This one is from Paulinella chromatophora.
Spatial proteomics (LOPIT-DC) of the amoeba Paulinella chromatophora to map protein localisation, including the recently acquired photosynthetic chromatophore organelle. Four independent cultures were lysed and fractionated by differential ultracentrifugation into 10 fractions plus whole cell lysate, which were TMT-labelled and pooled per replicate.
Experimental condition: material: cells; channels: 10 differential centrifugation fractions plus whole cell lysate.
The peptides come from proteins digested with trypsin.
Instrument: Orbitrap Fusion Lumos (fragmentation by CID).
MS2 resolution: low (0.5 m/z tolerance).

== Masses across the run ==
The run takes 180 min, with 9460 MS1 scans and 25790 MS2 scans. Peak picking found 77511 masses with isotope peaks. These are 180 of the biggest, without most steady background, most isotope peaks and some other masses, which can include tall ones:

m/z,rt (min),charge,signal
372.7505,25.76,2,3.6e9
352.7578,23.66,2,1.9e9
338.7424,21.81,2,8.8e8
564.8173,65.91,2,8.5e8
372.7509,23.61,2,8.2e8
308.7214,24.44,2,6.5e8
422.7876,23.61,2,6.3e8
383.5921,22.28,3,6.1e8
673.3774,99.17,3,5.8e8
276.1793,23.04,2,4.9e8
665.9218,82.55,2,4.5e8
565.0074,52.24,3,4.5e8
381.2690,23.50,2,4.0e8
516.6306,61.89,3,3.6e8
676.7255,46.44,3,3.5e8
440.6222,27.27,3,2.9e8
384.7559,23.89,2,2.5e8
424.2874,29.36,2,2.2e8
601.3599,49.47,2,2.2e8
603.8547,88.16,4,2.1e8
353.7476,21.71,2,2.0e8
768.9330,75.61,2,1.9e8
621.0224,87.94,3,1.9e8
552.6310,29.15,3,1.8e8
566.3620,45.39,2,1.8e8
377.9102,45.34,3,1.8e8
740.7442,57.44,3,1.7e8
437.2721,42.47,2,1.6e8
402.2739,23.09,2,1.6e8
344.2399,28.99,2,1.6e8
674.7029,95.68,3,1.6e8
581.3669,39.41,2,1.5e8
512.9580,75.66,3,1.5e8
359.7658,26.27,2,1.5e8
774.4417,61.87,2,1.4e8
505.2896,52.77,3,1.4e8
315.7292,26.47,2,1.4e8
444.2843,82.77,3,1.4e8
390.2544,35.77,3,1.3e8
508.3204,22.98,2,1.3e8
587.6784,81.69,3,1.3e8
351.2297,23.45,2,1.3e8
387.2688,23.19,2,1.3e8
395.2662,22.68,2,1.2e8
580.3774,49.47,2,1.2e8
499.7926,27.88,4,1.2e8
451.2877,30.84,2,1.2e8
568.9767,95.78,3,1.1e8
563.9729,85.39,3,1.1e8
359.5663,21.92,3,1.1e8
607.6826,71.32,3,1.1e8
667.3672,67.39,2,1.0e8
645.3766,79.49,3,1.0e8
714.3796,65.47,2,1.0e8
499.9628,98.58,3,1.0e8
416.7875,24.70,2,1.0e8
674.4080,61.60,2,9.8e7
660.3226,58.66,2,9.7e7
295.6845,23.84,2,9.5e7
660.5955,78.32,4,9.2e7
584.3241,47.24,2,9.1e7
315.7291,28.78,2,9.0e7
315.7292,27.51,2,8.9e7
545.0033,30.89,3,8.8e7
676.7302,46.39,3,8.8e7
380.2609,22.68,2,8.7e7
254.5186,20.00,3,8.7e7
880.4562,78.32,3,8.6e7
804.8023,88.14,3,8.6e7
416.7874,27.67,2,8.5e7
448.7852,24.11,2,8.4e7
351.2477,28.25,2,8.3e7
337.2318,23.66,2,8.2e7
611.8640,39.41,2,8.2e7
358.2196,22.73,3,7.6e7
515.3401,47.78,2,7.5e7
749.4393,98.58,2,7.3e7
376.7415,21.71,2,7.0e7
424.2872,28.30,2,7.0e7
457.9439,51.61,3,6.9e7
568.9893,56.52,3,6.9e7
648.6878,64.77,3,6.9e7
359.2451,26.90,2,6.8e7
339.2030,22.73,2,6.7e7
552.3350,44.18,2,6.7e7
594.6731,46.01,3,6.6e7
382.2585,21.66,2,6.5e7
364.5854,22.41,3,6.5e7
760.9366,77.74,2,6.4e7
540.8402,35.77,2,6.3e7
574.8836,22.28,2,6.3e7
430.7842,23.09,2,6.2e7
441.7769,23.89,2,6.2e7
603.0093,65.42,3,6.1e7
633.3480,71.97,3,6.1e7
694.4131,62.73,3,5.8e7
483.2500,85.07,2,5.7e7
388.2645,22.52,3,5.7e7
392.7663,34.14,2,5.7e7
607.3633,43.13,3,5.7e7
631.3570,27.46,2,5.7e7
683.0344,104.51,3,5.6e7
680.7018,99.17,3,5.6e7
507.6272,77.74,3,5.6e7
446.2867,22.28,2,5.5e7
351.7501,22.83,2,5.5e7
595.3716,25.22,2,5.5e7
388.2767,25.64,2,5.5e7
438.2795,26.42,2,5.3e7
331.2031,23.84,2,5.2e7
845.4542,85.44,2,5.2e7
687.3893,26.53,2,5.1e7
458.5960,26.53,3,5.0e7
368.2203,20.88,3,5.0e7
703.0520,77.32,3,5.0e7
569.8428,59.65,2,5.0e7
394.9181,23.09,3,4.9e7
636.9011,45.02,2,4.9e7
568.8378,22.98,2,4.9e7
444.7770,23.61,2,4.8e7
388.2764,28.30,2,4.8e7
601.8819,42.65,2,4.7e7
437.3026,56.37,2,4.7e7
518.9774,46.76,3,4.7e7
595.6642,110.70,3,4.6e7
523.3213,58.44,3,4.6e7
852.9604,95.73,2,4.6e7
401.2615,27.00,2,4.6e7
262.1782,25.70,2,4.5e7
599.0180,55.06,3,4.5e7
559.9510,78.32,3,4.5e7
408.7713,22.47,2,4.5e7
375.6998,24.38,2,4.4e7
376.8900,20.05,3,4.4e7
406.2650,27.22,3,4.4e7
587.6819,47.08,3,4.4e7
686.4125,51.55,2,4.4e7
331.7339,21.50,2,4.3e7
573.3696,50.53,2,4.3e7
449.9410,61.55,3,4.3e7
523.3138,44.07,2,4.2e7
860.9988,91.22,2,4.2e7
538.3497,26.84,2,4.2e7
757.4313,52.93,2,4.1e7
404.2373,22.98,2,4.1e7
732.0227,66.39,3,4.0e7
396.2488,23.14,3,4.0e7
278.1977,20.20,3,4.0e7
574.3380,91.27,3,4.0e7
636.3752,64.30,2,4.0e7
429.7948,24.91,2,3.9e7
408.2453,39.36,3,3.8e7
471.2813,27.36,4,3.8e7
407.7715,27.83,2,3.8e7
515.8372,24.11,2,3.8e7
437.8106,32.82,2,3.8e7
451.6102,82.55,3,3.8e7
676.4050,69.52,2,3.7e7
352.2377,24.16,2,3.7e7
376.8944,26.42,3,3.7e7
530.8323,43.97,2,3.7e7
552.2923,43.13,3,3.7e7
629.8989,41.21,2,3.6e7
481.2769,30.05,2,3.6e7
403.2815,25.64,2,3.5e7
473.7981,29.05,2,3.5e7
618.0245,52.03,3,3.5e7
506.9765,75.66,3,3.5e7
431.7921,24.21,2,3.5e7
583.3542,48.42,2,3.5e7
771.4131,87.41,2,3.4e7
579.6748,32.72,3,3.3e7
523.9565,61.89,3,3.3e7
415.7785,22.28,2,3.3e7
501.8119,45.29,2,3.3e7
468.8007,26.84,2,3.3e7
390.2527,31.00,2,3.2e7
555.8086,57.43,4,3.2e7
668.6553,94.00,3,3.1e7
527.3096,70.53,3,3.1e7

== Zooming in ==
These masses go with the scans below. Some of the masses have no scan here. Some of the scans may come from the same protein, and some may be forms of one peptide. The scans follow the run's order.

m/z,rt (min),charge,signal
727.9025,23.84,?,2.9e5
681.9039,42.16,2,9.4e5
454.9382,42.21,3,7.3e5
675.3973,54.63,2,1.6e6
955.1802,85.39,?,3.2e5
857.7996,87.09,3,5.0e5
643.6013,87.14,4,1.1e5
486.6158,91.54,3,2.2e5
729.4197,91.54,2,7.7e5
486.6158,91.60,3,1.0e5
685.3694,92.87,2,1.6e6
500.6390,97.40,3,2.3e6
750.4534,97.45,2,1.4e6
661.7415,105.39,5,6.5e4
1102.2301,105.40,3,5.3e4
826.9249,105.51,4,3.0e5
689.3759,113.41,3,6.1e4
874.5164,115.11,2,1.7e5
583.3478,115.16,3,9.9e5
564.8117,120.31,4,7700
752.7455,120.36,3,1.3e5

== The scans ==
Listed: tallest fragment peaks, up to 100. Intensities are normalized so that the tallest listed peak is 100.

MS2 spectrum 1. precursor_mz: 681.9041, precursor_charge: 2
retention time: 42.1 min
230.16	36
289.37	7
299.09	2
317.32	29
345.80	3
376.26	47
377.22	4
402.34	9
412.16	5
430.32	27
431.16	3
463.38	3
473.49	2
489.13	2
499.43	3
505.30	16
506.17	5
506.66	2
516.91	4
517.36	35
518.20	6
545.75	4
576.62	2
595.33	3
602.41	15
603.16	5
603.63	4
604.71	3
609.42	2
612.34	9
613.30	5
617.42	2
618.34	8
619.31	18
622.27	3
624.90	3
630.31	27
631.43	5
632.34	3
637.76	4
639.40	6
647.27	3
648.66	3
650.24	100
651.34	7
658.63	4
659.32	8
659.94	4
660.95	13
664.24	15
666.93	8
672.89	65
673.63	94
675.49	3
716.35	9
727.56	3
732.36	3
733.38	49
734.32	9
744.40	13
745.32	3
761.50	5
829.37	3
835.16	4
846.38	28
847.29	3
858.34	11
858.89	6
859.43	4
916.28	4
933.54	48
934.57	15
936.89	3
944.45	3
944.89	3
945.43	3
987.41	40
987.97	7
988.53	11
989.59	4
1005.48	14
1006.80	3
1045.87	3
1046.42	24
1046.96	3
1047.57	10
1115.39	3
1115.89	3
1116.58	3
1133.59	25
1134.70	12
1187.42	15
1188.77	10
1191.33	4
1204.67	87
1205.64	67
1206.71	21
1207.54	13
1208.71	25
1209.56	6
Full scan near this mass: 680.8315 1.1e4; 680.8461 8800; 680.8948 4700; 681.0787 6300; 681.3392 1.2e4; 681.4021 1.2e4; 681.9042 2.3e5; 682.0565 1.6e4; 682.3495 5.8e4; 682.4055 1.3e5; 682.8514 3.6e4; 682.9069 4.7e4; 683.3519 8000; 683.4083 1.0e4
Matched peaks: 376.26 y1 | 505.30 y2 | 619.31 y3 | 733.38 y4 | 846.38 y5 | 933.54 y6 | 1046.42 y7 | 317.32 b1 | 430.32 b2 | 517.36 b3 | 630.31 b4 | 744.40 b5 | 858.34 b6 | 987.41 b7 | 412.16 b2-18 | 499.43 b3-18 | 612.34 b4-18 | 402.34 a2 | 602.41 y3-17 or a4 | 716.35 y4-17 or a5 | 672.89 parent-18^2+ | 377.22 y1 13C | 431.16 b2 13C | 506.17 y2 13C | 518.20 b3 13C | 631.43 b4 13C | 734.32 y4 13C | 745.32 b5 13C | 847.29 y5 13C | 934.57 y6 13C
ID: [TMT6plex]-SLSINNEK[TMT6plex] (confident, 98%)

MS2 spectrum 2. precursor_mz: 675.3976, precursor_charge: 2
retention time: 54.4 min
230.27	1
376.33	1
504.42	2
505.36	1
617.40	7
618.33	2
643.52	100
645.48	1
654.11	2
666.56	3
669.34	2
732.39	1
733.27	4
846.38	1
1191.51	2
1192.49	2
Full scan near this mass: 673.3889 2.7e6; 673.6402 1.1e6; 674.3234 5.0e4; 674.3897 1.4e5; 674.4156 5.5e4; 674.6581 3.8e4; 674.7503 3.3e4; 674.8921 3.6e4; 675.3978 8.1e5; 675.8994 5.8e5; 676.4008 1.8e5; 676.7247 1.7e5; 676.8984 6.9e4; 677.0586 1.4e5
Matched peaks: 376.33 y1 | 504.42 y3 | 617.40 y4 | 733.27 b5 | 846.38 b6 | 666.56 parent-18^2+
ID: [TMT6plex]-GAM[Oxidation]IDIGAK[TMT6plex] (probable, 90%)

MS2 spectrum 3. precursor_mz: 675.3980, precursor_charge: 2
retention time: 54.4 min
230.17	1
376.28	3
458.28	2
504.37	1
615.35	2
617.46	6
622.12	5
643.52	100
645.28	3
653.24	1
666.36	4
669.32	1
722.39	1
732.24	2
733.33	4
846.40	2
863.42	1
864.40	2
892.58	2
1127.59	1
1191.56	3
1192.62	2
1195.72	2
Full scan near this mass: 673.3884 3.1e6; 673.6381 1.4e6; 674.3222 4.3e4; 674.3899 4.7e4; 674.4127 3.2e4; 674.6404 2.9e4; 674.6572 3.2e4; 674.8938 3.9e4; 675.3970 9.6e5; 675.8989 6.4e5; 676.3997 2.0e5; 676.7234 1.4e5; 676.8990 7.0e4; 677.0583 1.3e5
Same precursor as scan 2 and at about the same time. Shared peaks include scan 2's b5, b6, y1, y3 and y4.
Matched peaks: 376.28 y1 | 504.37 y3 | 617.46 y4 | 733.33 b5 | 846.40 b6 | 666.36 parent-18^2+
ID: [TMT6plex]-GAM[Oxidation]IDIGAK[TMT6plex] (probable, 90%)

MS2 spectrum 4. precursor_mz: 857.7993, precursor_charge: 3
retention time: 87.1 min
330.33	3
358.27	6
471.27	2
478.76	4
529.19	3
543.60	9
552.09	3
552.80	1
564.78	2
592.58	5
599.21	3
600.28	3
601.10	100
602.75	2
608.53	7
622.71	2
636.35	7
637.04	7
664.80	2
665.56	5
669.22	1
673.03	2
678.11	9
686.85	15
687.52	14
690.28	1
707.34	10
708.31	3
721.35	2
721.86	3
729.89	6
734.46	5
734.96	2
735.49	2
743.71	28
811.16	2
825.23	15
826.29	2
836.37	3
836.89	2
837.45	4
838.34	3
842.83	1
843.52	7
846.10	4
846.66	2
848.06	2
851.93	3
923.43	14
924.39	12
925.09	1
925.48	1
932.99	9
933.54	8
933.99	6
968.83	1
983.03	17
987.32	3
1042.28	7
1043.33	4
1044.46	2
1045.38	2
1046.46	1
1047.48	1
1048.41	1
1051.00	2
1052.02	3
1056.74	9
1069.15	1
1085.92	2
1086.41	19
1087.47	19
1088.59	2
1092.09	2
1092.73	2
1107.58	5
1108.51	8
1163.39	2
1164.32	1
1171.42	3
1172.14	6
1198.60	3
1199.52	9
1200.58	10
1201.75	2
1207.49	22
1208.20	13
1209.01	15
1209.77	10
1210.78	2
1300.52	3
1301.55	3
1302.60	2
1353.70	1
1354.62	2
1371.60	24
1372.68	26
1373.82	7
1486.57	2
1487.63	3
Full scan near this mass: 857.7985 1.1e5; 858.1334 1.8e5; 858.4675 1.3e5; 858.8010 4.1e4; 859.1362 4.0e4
Matched peaks: 707.34 y6 | 836.37 y7 | 923.43 y8 | 1086.41 y9 | 1199.52 y10 | 600.28 y10^2+ | 1300.52 y11 | 1371.60 y12 | 1051.00 y16^2+ | 1107.58 y17^2+ | 358.27 b1 | 599.21 b3 | 478.76 b4^2+ | 1200.58 b6 | 601.10 b6^2+ | 636.35 b7^2+ | 1372.68 b8 | 825.23 b10^2+ | 932.99 b12^2+ | 983.03 b13^2+ | 543.60 y9^2+ or b5^2+ | 686.85 b8^2+ or y12^2+ | 743.71 y13^2+ or b9^2+ | 708.31 y6 13C | 1201.75 b6 13C | 1301.55 y11 13C | 1373.82 b8 13C
ID: [TMT6plex]-QLQK[TMT6plex]EDATIYSEVFATNR (confident, 99%)

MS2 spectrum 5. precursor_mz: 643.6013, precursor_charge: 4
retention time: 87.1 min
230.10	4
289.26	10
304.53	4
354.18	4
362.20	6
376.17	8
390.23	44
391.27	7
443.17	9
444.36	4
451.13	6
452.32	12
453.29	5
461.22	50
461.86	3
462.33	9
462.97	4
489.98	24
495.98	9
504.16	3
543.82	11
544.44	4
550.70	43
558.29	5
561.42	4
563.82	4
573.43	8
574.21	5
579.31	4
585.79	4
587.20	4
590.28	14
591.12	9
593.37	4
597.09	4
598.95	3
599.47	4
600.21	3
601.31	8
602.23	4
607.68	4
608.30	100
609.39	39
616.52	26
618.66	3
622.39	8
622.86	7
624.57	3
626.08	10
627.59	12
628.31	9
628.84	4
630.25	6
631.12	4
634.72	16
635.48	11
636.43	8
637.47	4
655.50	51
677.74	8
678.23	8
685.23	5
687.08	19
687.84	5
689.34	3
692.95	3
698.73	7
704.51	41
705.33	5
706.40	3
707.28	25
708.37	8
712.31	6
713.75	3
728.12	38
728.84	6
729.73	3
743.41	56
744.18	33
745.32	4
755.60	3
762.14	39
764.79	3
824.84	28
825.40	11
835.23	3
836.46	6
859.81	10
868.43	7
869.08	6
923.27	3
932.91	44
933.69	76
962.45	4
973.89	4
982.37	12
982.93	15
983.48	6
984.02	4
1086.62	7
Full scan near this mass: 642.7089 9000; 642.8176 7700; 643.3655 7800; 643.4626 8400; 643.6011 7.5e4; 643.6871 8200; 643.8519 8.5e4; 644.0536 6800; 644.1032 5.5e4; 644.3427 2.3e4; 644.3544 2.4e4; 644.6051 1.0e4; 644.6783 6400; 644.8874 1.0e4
Same neutral mass as scan 4, at another charge and at about the same time. Recurring here: scan 4's b3, b6^2+, b10^2+, b12^2+, b13^2+, y6, y7 and y9.
Matched peaks: 289.26 y2 | 390.23 y3 | 461.22 y4 | 608.30 y5 | 707.28 y6 | 836.46 y7 | 1086.62 y9 | 599.47 b3 | 601.31 b6^2+ | 743.41 b9^2+ | 824.84 b10^2+ | 932.91 b12^2+ | 982.93 b13^2+ | 590.28 y5-18 | 443.17 y4-18 or a2 | 543.82 y9^2+ or b5^2+ | 391.27 y3 13C | 609.39 y5 13C | 708.37 y6 13C
ID: [TMT6plex]-QLQK[TMT6plex]EDATIYSEVFATNR (confident, 99%)

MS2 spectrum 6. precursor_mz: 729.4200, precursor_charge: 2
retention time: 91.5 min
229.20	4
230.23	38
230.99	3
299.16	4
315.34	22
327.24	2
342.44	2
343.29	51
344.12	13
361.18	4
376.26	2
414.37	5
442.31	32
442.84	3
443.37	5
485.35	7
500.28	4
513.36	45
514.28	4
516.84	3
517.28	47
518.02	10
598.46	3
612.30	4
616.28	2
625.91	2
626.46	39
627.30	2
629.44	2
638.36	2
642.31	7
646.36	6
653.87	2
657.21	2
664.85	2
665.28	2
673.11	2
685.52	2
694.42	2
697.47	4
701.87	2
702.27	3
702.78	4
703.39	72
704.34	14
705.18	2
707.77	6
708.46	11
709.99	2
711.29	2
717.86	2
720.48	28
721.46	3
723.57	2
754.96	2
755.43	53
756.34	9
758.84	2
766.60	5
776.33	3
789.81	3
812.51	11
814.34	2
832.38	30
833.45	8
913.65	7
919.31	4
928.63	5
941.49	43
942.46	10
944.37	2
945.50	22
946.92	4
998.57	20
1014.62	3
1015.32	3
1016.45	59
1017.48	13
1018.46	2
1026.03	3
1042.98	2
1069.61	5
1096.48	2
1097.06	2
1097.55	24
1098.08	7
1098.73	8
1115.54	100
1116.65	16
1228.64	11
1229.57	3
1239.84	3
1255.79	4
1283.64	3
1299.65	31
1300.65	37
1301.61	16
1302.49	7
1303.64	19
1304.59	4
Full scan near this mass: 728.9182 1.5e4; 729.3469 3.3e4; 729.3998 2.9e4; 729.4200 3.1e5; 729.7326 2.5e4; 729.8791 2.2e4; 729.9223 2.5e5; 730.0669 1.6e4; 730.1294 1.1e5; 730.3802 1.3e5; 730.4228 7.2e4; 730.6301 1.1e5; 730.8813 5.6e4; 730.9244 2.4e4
Matched peaks: 361.18 y2 | 517.28 y4 | 646.36 y5 | 703.39 y6 | 832.38 y7 | 945.50 y8 | 1016.45 y9 | 1115.54 y10 | 343.29 b1 | 442.31 b2 | 513.36 b3 | 626.46 b4 | 755.43 b5 | 812.51 b6 | 941.49 b7 | 998.57 b8 | 1283.64 b10 | 814.34 y7-18 | 315.34 a1 | 414.37 a2 | 485.35 a3 | 598.46 a4 | 1069.61 a9 | 1097.55 b9 or y10-18 | 720.48 parent-18^2+ | 514.28 b3 13C | 627.30 b4 13C | 704.34 y6 13C | 756.34 b5 13C | 833.45 y7 13C | 942.46 b7 13C | 1017.48 y9 13C | 1116.65 y10 13C
ID: [TMT6plex]-IVAIEGEGVWR (confident, 99%)

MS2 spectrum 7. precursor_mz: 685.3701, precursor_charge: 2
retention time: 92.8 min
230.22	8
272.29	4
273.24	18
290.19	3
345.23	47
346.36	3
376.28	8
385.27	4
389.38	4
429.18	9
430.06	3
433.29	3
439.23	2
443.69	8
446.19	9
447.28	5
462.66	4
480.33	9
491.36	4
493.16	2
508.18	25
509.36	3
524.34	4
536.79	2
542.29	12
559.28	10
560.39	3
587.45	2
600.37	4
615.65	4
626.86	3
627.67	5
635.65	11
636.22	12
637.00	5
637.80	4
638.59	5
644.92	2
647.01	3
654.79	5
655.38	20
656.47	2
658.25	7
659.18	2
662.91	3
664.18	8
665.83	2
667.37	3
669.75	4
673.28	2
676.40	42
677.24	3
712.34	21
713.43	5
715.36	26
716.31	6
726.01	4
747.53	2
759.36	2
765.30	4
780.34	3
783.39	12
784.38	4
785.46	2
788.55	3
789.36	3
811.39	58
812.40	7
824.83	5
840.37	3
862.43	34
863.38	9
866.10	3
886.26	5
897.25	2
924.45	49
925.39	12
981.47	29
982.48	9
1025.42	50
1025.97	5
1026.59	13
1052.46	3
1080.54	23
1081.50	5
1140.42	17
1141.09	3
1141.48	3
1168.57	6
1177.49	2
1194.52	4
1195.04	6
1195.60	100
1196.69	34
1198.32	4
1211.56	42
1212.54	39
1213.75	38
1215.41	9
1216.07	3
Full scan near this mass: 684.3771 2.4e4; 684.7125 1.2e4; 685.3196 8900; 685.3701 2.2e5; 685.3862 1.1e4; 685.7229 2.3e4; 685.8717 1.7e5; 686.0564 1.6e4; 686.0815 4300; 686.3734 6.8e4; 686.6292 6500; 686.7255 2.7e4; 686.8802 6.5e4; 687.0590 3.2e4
Matched peaks: 290.19 y2 | 446.19 y4 | 559.28 y5 | 658.25 y6 | 715.36 y7 | 862.43 y8 | 1025.42 y9 | 345.23 b1 | 508.18 b2 | 655.38 b3 | 712.34 b4 | 811.39 b5 | 924.45 b6 | 981.47 b7 | 1080.54 b8 | 1195.60 b9 | 429.18 y4-17 | 542.29 y5-17 | 1177.49 b9-18 | 480.33 a2 | 783.39 a5 | 676.40 parent-18^2+ | 430.06 y4-17 13C | 509.36 b2 13C | 560.39 y5 13C | 656.47 b3 13C | 659.18 y6 13C | 713.43 b4 13C | 716.31 y7 13C | 812.40 b5 13C | 863.38 y8 13C | 925.39 b6 13C | 982.48 b7 13C | 1081.50 b8 13C | 1196.69 b9 13C
ID: [TMT6plex]-DYFGVLGVDR (confident, 99%)

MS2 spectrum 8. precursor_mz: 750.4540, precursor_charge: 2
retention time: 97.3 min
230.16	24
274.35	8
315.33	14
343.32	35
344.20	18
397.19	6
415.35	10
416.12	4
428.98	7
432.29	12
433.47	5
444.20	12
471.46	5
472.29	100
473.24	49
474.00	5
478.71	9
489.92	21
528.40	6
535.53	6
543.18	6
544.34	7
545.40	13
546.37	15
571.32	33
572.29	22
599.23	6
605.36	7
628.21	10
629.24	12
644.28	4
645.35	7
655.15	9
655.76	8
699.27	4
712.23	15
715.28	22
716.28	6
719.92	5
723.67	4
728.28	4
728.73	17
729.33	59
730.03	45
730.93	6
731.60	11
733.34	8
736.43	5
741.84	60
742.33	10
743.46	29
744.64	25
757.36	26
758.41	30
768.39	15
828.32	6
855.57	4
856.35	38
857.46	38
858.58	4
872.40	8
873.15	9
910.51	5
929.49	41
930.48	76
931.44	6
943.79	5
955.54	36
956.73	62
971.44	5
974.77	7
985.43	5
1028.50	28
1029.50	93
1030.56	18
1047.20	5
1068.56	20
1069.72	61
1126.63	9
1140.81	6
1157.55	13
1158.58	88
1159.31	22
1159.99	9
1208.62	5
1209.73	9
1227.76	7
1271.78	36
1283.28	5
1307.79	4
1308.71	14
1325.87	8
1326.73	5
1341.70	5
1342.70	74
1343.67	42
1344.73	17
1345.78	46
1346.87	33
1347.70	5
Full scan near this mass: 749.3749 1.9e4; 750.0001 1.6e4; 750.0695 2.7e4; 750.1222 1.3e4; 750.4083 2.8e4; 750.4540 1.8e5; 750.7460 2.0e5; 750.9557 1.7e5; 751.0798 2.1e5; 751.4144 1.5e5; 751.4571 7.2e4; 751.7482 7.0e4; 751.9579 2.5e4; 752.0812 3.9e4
Matched peaks: 432.29 y4 | 545.40 y5 | 644.28 y6 | 743.46 y7 | 872.40 y8 | 929.49 y9 | 1028.50 y10 | 1157.55 y11 | 343.32 b1 | 472.29 b2 | 571.32 b3 | 628.21 b4 | 757.36 b5 | 856.35 b6 | 955.54 b7 | 1068.56 b8 | 1325.87 b11 | 1208.62 b10-18 | 1307.79 b11-18 | 315.33 a1 | 444.20 a2 | 1326.73 b11 13C
ID: [TMT6plex]-LEVGEVVIGTVR (confident, 99%)

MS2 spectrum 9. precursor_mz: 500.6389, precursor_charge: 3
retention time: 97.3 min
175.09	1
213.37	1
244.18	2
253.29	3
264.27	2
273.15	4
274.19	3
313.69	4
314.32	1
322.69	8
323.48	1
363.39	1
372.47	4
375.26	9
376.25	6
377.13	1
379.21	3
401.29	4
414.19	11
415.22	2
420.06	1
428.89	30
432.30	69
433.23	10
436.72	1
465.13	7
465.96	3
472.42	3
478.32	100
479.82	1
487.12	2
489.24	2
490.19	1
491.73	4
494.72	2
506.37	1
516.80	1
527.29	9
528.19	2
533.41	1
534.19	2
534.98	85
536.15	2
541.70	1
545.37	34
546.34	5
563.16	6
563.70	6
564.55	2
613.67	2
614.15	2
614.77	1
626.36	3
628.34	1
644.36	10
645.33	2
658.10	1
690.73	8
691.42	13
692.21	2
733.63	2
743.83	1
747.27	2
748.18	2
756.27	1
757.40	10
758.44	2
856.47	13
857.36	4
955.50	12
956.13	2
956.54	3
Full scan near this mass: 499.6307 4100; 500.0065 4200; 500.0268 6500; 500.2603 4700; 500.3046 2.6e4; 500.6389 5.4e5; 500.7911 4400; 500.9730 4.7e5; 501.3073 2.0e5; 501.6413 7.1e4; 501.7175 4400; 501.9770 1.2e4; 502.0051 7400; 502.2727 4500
The same neutral mass as scan 8, in a different charge state and at about the same time. Recurring here: that scan's b5, b6, b7, y4, y5 and y6.
Matched peaks: 375.26 y3 | 432.30 y4 | 545.37 y5 | 273.15 y5^2+ | 644.36 y6 | 322.69 y6^2+ | 372.47 y7^2+ | 757.40 b5 | 856.47 b6 | 428.89 b6^2+ | 955.50 b7 | 478.32 b7^2+ | 534.98 b8^2+ | 414.19 y4-18 | 527.29 y5-18 | 626.36 y6-18 | 313.69 y6-18^2+ | 415.22 y4-18 13C | 433.23 y4 13C | 528.19 y5-18 13C | 546.34 y5 13C | 645.33 y6 13C | 758.44 b5 13C | 857.36 b6 13C
ID: [TMT6plex]-LEVGEVVIGTVR (confident, 99%)

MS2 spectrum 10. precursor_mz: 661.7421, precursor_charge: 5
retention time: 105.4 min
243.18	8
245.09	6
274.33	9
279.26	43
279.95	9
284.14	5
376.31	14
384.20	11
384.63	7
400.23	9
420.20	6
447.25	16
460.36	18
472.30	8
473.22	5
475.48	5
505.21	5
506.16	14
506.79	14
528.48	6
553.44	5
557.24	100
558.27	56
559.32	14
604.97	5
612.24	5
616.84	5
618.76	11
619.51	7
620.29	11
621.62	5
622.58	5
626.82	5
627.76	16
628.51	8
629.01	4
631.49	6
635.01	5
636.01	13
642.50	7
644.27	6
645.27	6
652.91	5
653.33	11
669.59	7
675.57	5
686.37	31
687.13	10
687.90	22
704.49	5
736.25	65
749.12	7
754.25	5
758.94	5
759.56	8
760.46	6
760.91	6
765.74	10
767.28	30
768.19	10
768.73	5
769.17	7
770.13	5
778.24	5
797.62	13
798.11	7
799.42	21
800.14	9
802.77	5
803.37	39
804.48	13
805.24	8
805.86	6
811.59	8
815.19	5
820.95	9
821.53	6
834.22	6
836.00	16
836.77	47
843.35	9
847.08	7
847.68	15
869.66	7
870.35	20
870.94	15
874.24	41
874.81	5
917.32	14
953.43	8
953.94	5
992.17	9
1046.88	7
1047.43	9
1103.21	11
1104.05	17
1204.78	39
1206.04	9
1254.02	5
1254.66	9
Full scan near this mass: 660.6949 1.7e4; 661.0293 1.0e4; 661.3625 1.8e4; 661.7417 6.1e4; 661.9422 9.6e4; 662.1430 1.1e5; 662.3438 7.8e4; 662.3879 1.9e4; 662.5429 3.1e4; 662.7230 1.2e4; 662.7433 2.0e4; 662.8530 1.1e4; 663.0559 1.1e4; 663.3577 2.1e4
Matched peaks: 274.33 y2 | 460.36 y4 | 557.24 y5 | 279.26 y5^2+ | 686.37 y6 | 799.42 y7 | 400.23 y7^2+ | 636.01 y12^2+ | 765.74 y21^3+ | 620.29 b4 | 767.28 b5 | 1103.21 b18^2+ | 384.20 b2-18 or b5^2+ | 768.19 b5 13C
ID: [TMT6plex]-TAAFM[Oxidation]PM[Oxidation]PEVSINRVEGLSDVLEPGEVR (confident, 98%)

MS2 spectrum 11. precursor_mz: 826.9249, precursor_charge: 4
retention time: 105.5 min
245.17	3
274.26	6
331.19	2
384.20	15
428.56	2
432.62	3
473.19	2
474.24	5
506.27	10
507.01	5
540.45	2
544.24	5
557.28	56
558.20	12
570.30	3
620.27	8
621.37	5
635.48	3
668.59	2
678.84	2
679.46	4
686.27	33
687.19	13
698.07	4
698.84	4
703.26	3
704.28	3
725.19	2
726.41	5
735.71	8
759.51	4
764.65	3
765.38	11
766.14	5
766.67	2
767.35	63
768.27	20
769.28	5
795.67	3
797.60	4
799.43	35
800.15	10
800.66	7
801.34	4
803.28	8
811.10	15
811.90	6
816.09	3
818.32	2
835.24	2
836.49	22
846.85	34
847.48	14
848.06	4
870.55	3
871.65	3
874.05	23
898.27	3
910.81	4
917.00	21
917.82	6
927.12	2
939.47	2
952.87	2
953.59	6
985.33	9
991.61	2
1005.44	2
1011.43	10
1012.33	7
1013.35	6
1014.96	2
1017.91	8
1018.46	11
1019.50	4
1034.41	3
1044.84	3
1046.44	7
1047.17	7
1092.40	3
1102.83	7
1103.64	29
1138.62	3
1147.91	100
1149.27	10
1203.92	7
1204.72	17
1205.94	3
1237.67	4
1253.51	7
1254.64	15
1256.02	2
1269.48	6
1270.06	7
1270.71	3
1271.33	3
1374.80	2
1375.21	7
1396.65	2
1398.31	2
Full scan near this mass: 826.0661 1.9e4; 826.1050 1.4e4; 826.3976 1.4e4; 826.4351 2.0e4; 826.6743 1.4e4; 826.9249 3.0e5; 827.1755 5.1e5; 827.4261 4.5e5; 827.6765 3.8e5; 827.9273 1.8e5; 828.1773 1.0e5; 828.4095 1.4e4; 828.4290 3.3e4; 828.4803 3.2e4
Same neutral mass as scan 10, at another charge and at about the same time. Recurring here: scan 10's b4, b5, y2, y5, y6, y7 and y21^3+.
Matched peaks: 274.26 y2 | 557.28 y5 | 686.27 y6 | 799.43 y7 | 985.33 y18^2+ | 1147.91 y21^2+ | 765.38 y21^3+ | 846.85 y23^3+ | 331.19 b1 | 473.19 b3 | 620.27 b4 | 767.35 b5 | 1011.43 b7 | 506.27 b7^2+ | 1237.67 b9 | 953.59 b15^2+ | 1018.46 b16^2+ | 1046.44 b17^2+ | 1374.80 b23^2+ | 836.49 a6 | 384.20 b2-18 or b5^2+ | 558.20 y5 13C | 687.19 y6 13C | 768.27 b5 13C | 1012.33 b7 13C
ID: [TMT6plex]-TAAFM[Oxidation]PM[Oxidation]PEVSINRVEGLSDVLEPGEVR (confident, 98%)

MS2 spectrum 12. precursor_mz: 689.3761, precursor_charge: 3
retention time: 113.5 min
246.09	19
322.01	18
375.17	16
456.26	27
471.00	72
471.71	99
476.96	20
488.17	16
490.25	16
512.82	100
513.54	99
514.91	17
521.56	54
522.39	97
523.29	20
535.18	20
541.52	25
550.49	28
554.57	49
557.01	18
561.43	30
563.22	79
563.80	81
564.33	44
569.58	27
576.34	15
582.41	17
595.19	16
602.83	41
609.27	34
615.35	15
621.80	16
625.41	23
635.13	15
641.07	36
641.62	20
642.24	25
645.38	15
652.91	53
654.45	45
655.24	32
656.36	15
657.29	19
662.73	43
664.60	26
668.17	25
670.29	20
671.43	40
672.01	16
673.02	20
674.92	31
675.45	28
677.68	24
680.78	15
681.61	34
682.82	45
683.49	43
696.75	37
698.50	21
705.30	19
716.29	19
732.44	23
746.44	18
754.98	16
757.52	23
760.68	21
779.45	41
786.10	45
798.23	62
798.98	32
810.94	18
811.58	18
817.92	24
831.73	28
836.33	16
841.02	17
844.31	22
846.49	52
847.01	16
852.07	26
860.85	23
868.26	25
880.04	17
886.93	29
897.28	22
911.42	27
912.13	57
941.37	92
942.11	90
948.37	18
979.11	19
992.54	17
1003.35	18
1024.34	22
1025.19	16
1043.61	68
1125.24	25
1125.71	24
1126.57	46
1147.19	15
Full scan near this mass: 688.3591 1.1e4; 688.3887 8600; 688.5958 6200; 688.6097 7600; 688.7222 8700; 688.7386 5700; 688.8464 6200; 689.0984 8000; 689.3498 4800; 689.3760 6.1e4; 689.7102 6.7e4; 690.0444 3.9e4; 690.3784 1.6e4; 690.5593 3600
Matched peaks: 246.09 y2 | 375.17 y3 | 844.31 y8 | 941.37 y9 | 471.71 y9^2+ | 635.13 y12^2+ | 798.23 b5 | 911.42 b6 | 1125.71 b8 | 563.80 b8^2+ | 810.94 b13^2+ | 846.49 b14^2+ | 683.49 parent-18^3+
ID: [TMT6plex]-YAYGNLLTPGDLLAEAR (likely, 80%)

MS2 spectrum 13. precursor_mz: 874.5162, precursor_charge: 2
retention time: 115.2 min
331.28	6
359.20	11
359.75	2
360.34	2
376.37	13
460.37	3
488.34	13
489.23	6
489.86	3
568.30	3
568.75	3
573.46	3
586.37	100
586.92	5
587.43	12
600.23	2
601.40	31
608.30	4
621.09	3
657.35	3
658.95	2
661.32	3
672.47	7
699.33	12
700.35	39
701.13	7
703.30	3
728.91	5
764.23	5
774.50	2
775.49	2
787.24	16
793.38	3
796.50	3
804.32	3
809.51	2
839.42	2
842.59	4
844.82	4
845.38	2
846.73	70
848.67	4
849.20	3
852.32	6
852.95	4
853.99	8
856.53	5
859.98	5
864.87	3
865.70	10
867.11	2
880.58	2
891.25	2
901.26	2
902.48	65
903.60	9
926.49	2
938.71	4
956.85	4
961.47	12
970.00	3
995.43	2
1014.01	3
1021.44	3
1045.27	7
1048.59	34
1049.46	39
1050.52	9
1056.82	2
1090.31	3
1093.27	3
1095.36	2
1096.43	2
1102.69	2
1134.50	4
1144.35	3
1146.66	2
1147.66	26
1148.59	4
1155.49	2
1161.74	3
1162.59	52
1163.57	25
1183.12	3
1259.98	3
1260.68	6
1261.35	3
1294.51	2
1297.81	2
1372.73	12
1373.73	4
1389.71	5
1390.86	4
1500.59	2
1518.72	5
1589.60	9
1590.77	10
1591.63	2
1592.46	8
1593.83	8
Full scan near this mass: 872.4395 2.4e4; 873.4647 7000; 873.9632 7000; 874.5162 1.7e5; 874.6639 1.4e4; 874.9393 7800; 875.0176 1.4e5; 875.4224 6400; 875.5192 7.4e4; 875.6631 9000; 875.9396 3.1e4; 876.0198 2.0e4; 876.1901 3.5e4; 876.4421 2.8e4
Matched peaks: 376.37 y1 | 586.37 y3 | 699.33 y4 | 846.73 y5 | 961.47 y6 | 1048.59 y7 | 1147.66 y8 | 1260.68 y9 | 1389.71 y10 | 359.20 b1 | 488.34 b2 | 601.40 b3 | 700.35 b4 | 787.24 b5 | 902.48 b6 | 1049.46 b7 | 1162.59 b8 | 1372.73 b10 | 331.28 a1 | 672.47 a4 | 865.70 parent-18^2+ | 903.60 b6 13C | 1050.52 b7 13C | 1148.59 y8 13C | 1163.57 b8 13C | 1373.73 b10 13C | 1390.86 y10 13C
ID: [TMT6plex]-EELVSDFLPLK[TMT6plex] (confident, 99%)

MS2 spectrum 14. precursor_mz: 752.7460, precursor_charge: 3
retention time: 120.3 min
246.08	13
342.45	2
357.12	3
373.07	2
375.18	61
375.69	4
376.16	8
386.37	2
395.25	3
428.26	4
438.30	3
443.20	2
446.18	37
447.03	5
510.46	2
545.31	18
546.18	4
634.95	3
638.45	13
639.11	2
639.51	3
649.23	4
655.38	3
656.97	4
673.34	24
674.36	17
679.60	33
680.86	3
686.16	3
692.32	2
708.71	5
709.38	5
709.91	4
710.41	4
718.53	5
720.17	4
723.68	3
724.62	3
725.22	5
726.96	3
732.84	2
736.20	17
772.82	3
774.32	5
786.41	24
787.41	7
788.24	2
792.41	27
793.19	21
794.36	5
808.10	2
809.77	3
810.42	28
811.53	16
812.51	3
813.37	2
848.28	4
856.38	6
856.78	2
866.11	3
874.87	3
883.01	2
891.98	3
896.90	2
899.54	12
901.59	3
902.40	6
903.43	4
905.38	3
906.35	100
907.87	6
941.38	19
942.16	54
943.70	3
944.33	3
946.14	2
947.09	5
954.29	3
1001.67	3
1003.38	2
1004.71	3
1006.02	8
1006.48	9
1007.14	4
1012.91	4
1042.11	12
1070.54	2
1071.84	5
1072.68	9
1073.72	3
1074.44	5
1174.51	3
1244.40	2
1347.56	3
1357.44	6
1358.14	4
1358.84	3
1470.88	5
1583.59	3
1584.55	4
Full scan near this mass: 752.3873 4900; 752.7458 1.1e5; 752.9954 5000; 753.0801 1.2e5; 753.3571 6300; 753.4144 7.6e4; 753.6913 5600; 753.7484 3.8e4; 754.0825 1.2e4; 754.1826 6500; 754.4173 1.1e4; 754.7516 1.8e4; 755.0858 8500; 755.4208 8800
Matched peaks: 246.08 y2 | 375.18 y3 | 446.18 y4 | 545.31 y5 | 673.34 y6 | 786.41 y7 | 899.54 y8 | 438.30 b4 | 638.45 b6 | 709.38 b7 | 810.42 b8 | 1070.54 b10 | 679.60 b13^2+ | 1470.88 b14 | 736.20 b14^2+ | 906.35 b17^2+ | 941.38 b18^2+ | 1006.48 b19^2+ | 655.38 y6-18 | 792.41 b8-18 or b15^2+ | 447.03 y4 13C | 546.18 y5 13C | 787.41 y7 13C | 811.53 b8 13C
ID: PLLNSIATPYSEALLQVAEAR (confident, 99%)

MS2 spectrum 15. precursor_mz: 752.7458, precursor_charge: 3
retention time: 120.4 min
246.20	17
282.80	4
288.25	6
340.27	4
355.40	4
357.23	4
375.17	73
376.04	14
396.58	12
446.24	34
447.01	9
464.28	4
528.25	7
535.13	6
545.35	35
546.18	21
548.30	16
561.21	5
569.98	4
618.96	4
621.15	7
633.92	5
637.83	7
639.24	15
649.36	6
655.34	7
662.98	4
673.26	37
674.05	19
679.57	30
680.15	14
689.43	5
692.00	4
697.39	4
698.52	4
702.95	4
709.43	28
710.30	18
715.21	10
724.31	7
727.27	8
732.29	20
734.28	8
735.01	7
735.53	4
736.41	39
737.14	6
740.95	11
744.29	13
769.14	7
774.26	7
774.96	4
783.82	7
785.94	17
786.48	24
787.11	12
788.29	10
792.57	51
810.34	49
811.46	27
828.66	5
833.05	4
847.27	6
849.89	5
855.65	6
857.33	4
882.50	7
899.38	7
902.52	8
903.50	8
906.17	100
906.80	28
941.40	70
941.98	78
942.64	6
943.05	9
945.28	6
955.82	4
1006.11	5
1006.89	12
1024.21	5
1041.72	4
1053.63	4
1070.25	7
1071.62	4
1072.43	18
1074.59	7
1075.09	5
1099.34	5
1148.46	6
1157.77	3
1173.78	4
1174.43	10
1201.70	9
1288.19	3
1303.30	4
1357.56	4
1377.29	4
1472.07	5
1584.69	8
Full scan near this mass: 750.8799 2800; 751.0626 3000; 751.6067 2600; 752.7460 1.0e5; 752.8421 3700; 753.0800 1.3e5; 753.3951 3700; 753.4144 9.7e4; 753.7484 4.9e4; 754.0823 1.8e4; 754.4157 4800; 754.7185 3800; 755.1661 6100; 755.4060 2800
Same precursor as scan 14 and at about the same time. Recurring here: scan 14's b17^2+, b19^2+, y2, y3, y4, y5, y6 and y7.
Matched peaks: 246.20 y2 | 375.17 y3 | 446.24 y4 | 545.35 y5 | 673.26 y6 | 786.48 y7 | 709.43 b7 | 679.57 b13^2+ | 792.57 b15^2+ | 906.17 b17^2+ | 941.98 b18^2+ | 1006.11 b19^2+ | 1041.72 b20^2+ | 357.23 y3-18 | 528.25 y5-17 | 655.34 y6-18 | 882.50 y8-17 | 810.34 y15^2+ or b8 | 376.04 y3 13C
ID: PLLNSIATPYSEALLQVAEAR (confident, 99%)

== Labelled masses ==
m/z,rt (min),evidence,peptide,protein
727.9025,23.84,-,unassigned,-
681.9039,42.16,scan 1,[TMT6plex]-SLSINNEK[TMT6plex],Heat shock protein DnaJ-like protein (B1X577)
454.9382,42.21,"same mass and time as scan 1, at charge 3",[TMT6plex]-SLSINNEK[TMT6plex],Heat shock protein DnaJ-like protein (B1X577)
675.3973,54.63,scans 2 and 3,[TMT6plex]-GAM[Oxidation]IDIGAK[TMT6plex],rps1
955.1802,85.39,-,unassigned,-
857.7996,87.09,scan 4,[TMT6plex]-QLQK[TMT6plex]EDATIYSEVFATNR,rps1
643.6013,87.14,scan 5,[TMT6plex]-QLQK[TMT6plex]EDATIYSEVFATNR,rps1
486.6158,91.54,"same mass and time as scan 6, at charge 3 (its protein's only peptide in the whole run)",[TMT6plex]-IVAIEGEGVWR,Inositol monophosphate family protein (B1X454) (rests on one peptide)
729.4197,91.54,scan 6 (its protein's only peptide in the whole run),[TMT6plex]-IVAIEGEGVWR,Inositol monophosphate family protein (B1X454) (rests on one peptide)
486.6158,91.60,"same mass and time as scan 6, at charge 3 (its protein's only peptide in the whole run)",[TMT6plex]-IVAIEGEGVWR,Inositol monophosphate family protein (B1X454) (rests on one peptide)
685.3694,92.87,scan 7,[TMT6plex]-DYFGVLGVDR,Heat shock protein DnaJ-like protein (B1X577)
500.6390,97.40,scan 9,[TMT6plex]-LEVGEVVIGTVR,rps1
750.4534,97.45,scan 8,[TMT6plex]-LEVGEVVIGTVR,rps1
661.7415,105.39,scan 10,[TMT6plex]-TAAFM[Oxidation]PM[Oxidation]PEVSINRVEGLSDVLEPGEVR,rps1
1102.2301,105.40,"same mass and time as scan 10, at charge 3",[TMT6plex]-TAAFM[Oxidation]PM[Oxidation]PEVSINRVEGLSDVLEPGEVR,rps1
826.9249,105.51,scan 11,[TMT6plex]-TAAFM[Oxidation]PM[Oxidation]PEVSINRVEGLSDVLEPGEVR,rps1
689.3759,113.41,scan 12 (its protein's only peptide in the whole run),[TMT6plex]-YAYGNLLTPGDLLAEAR (uncertain),"Ribonuclease Z (B1X5A0), if the peptide is right (rests on one peptide)"
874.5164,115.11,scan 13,[TMT6plex]-EELVSDFLPLK[TMT6plex],rps1
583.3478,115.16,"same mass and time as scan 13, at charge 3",[TMT6plex]-EELVSDFLPLK[TMT6plex],rps1
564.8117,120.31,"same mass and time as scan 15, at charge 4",PLLNSIATPYSEALLQVAEAR,atpD
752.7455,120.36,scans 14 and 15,PLLNSIATPYSEALLQVAEAR,atpD

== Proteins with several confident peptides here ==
- Scans 1 and 7: 2 peptides of Heat shock protein DnaJ-like protein (PCC_0678, B1X577, Paulinella chromatophora). These scans cover residues 8-17 and 163-170 of its 320 residues.
- Scans 2, 3, 4, 5, 8, 9, 10, 11 and 13: 5 peptides of 30S ribosomal protein S1 (rps1, B1X539, Paulinella chromatophora). These scans cover residues 63-99, 131-148, 174-184 and 211-222 of its 330 residues.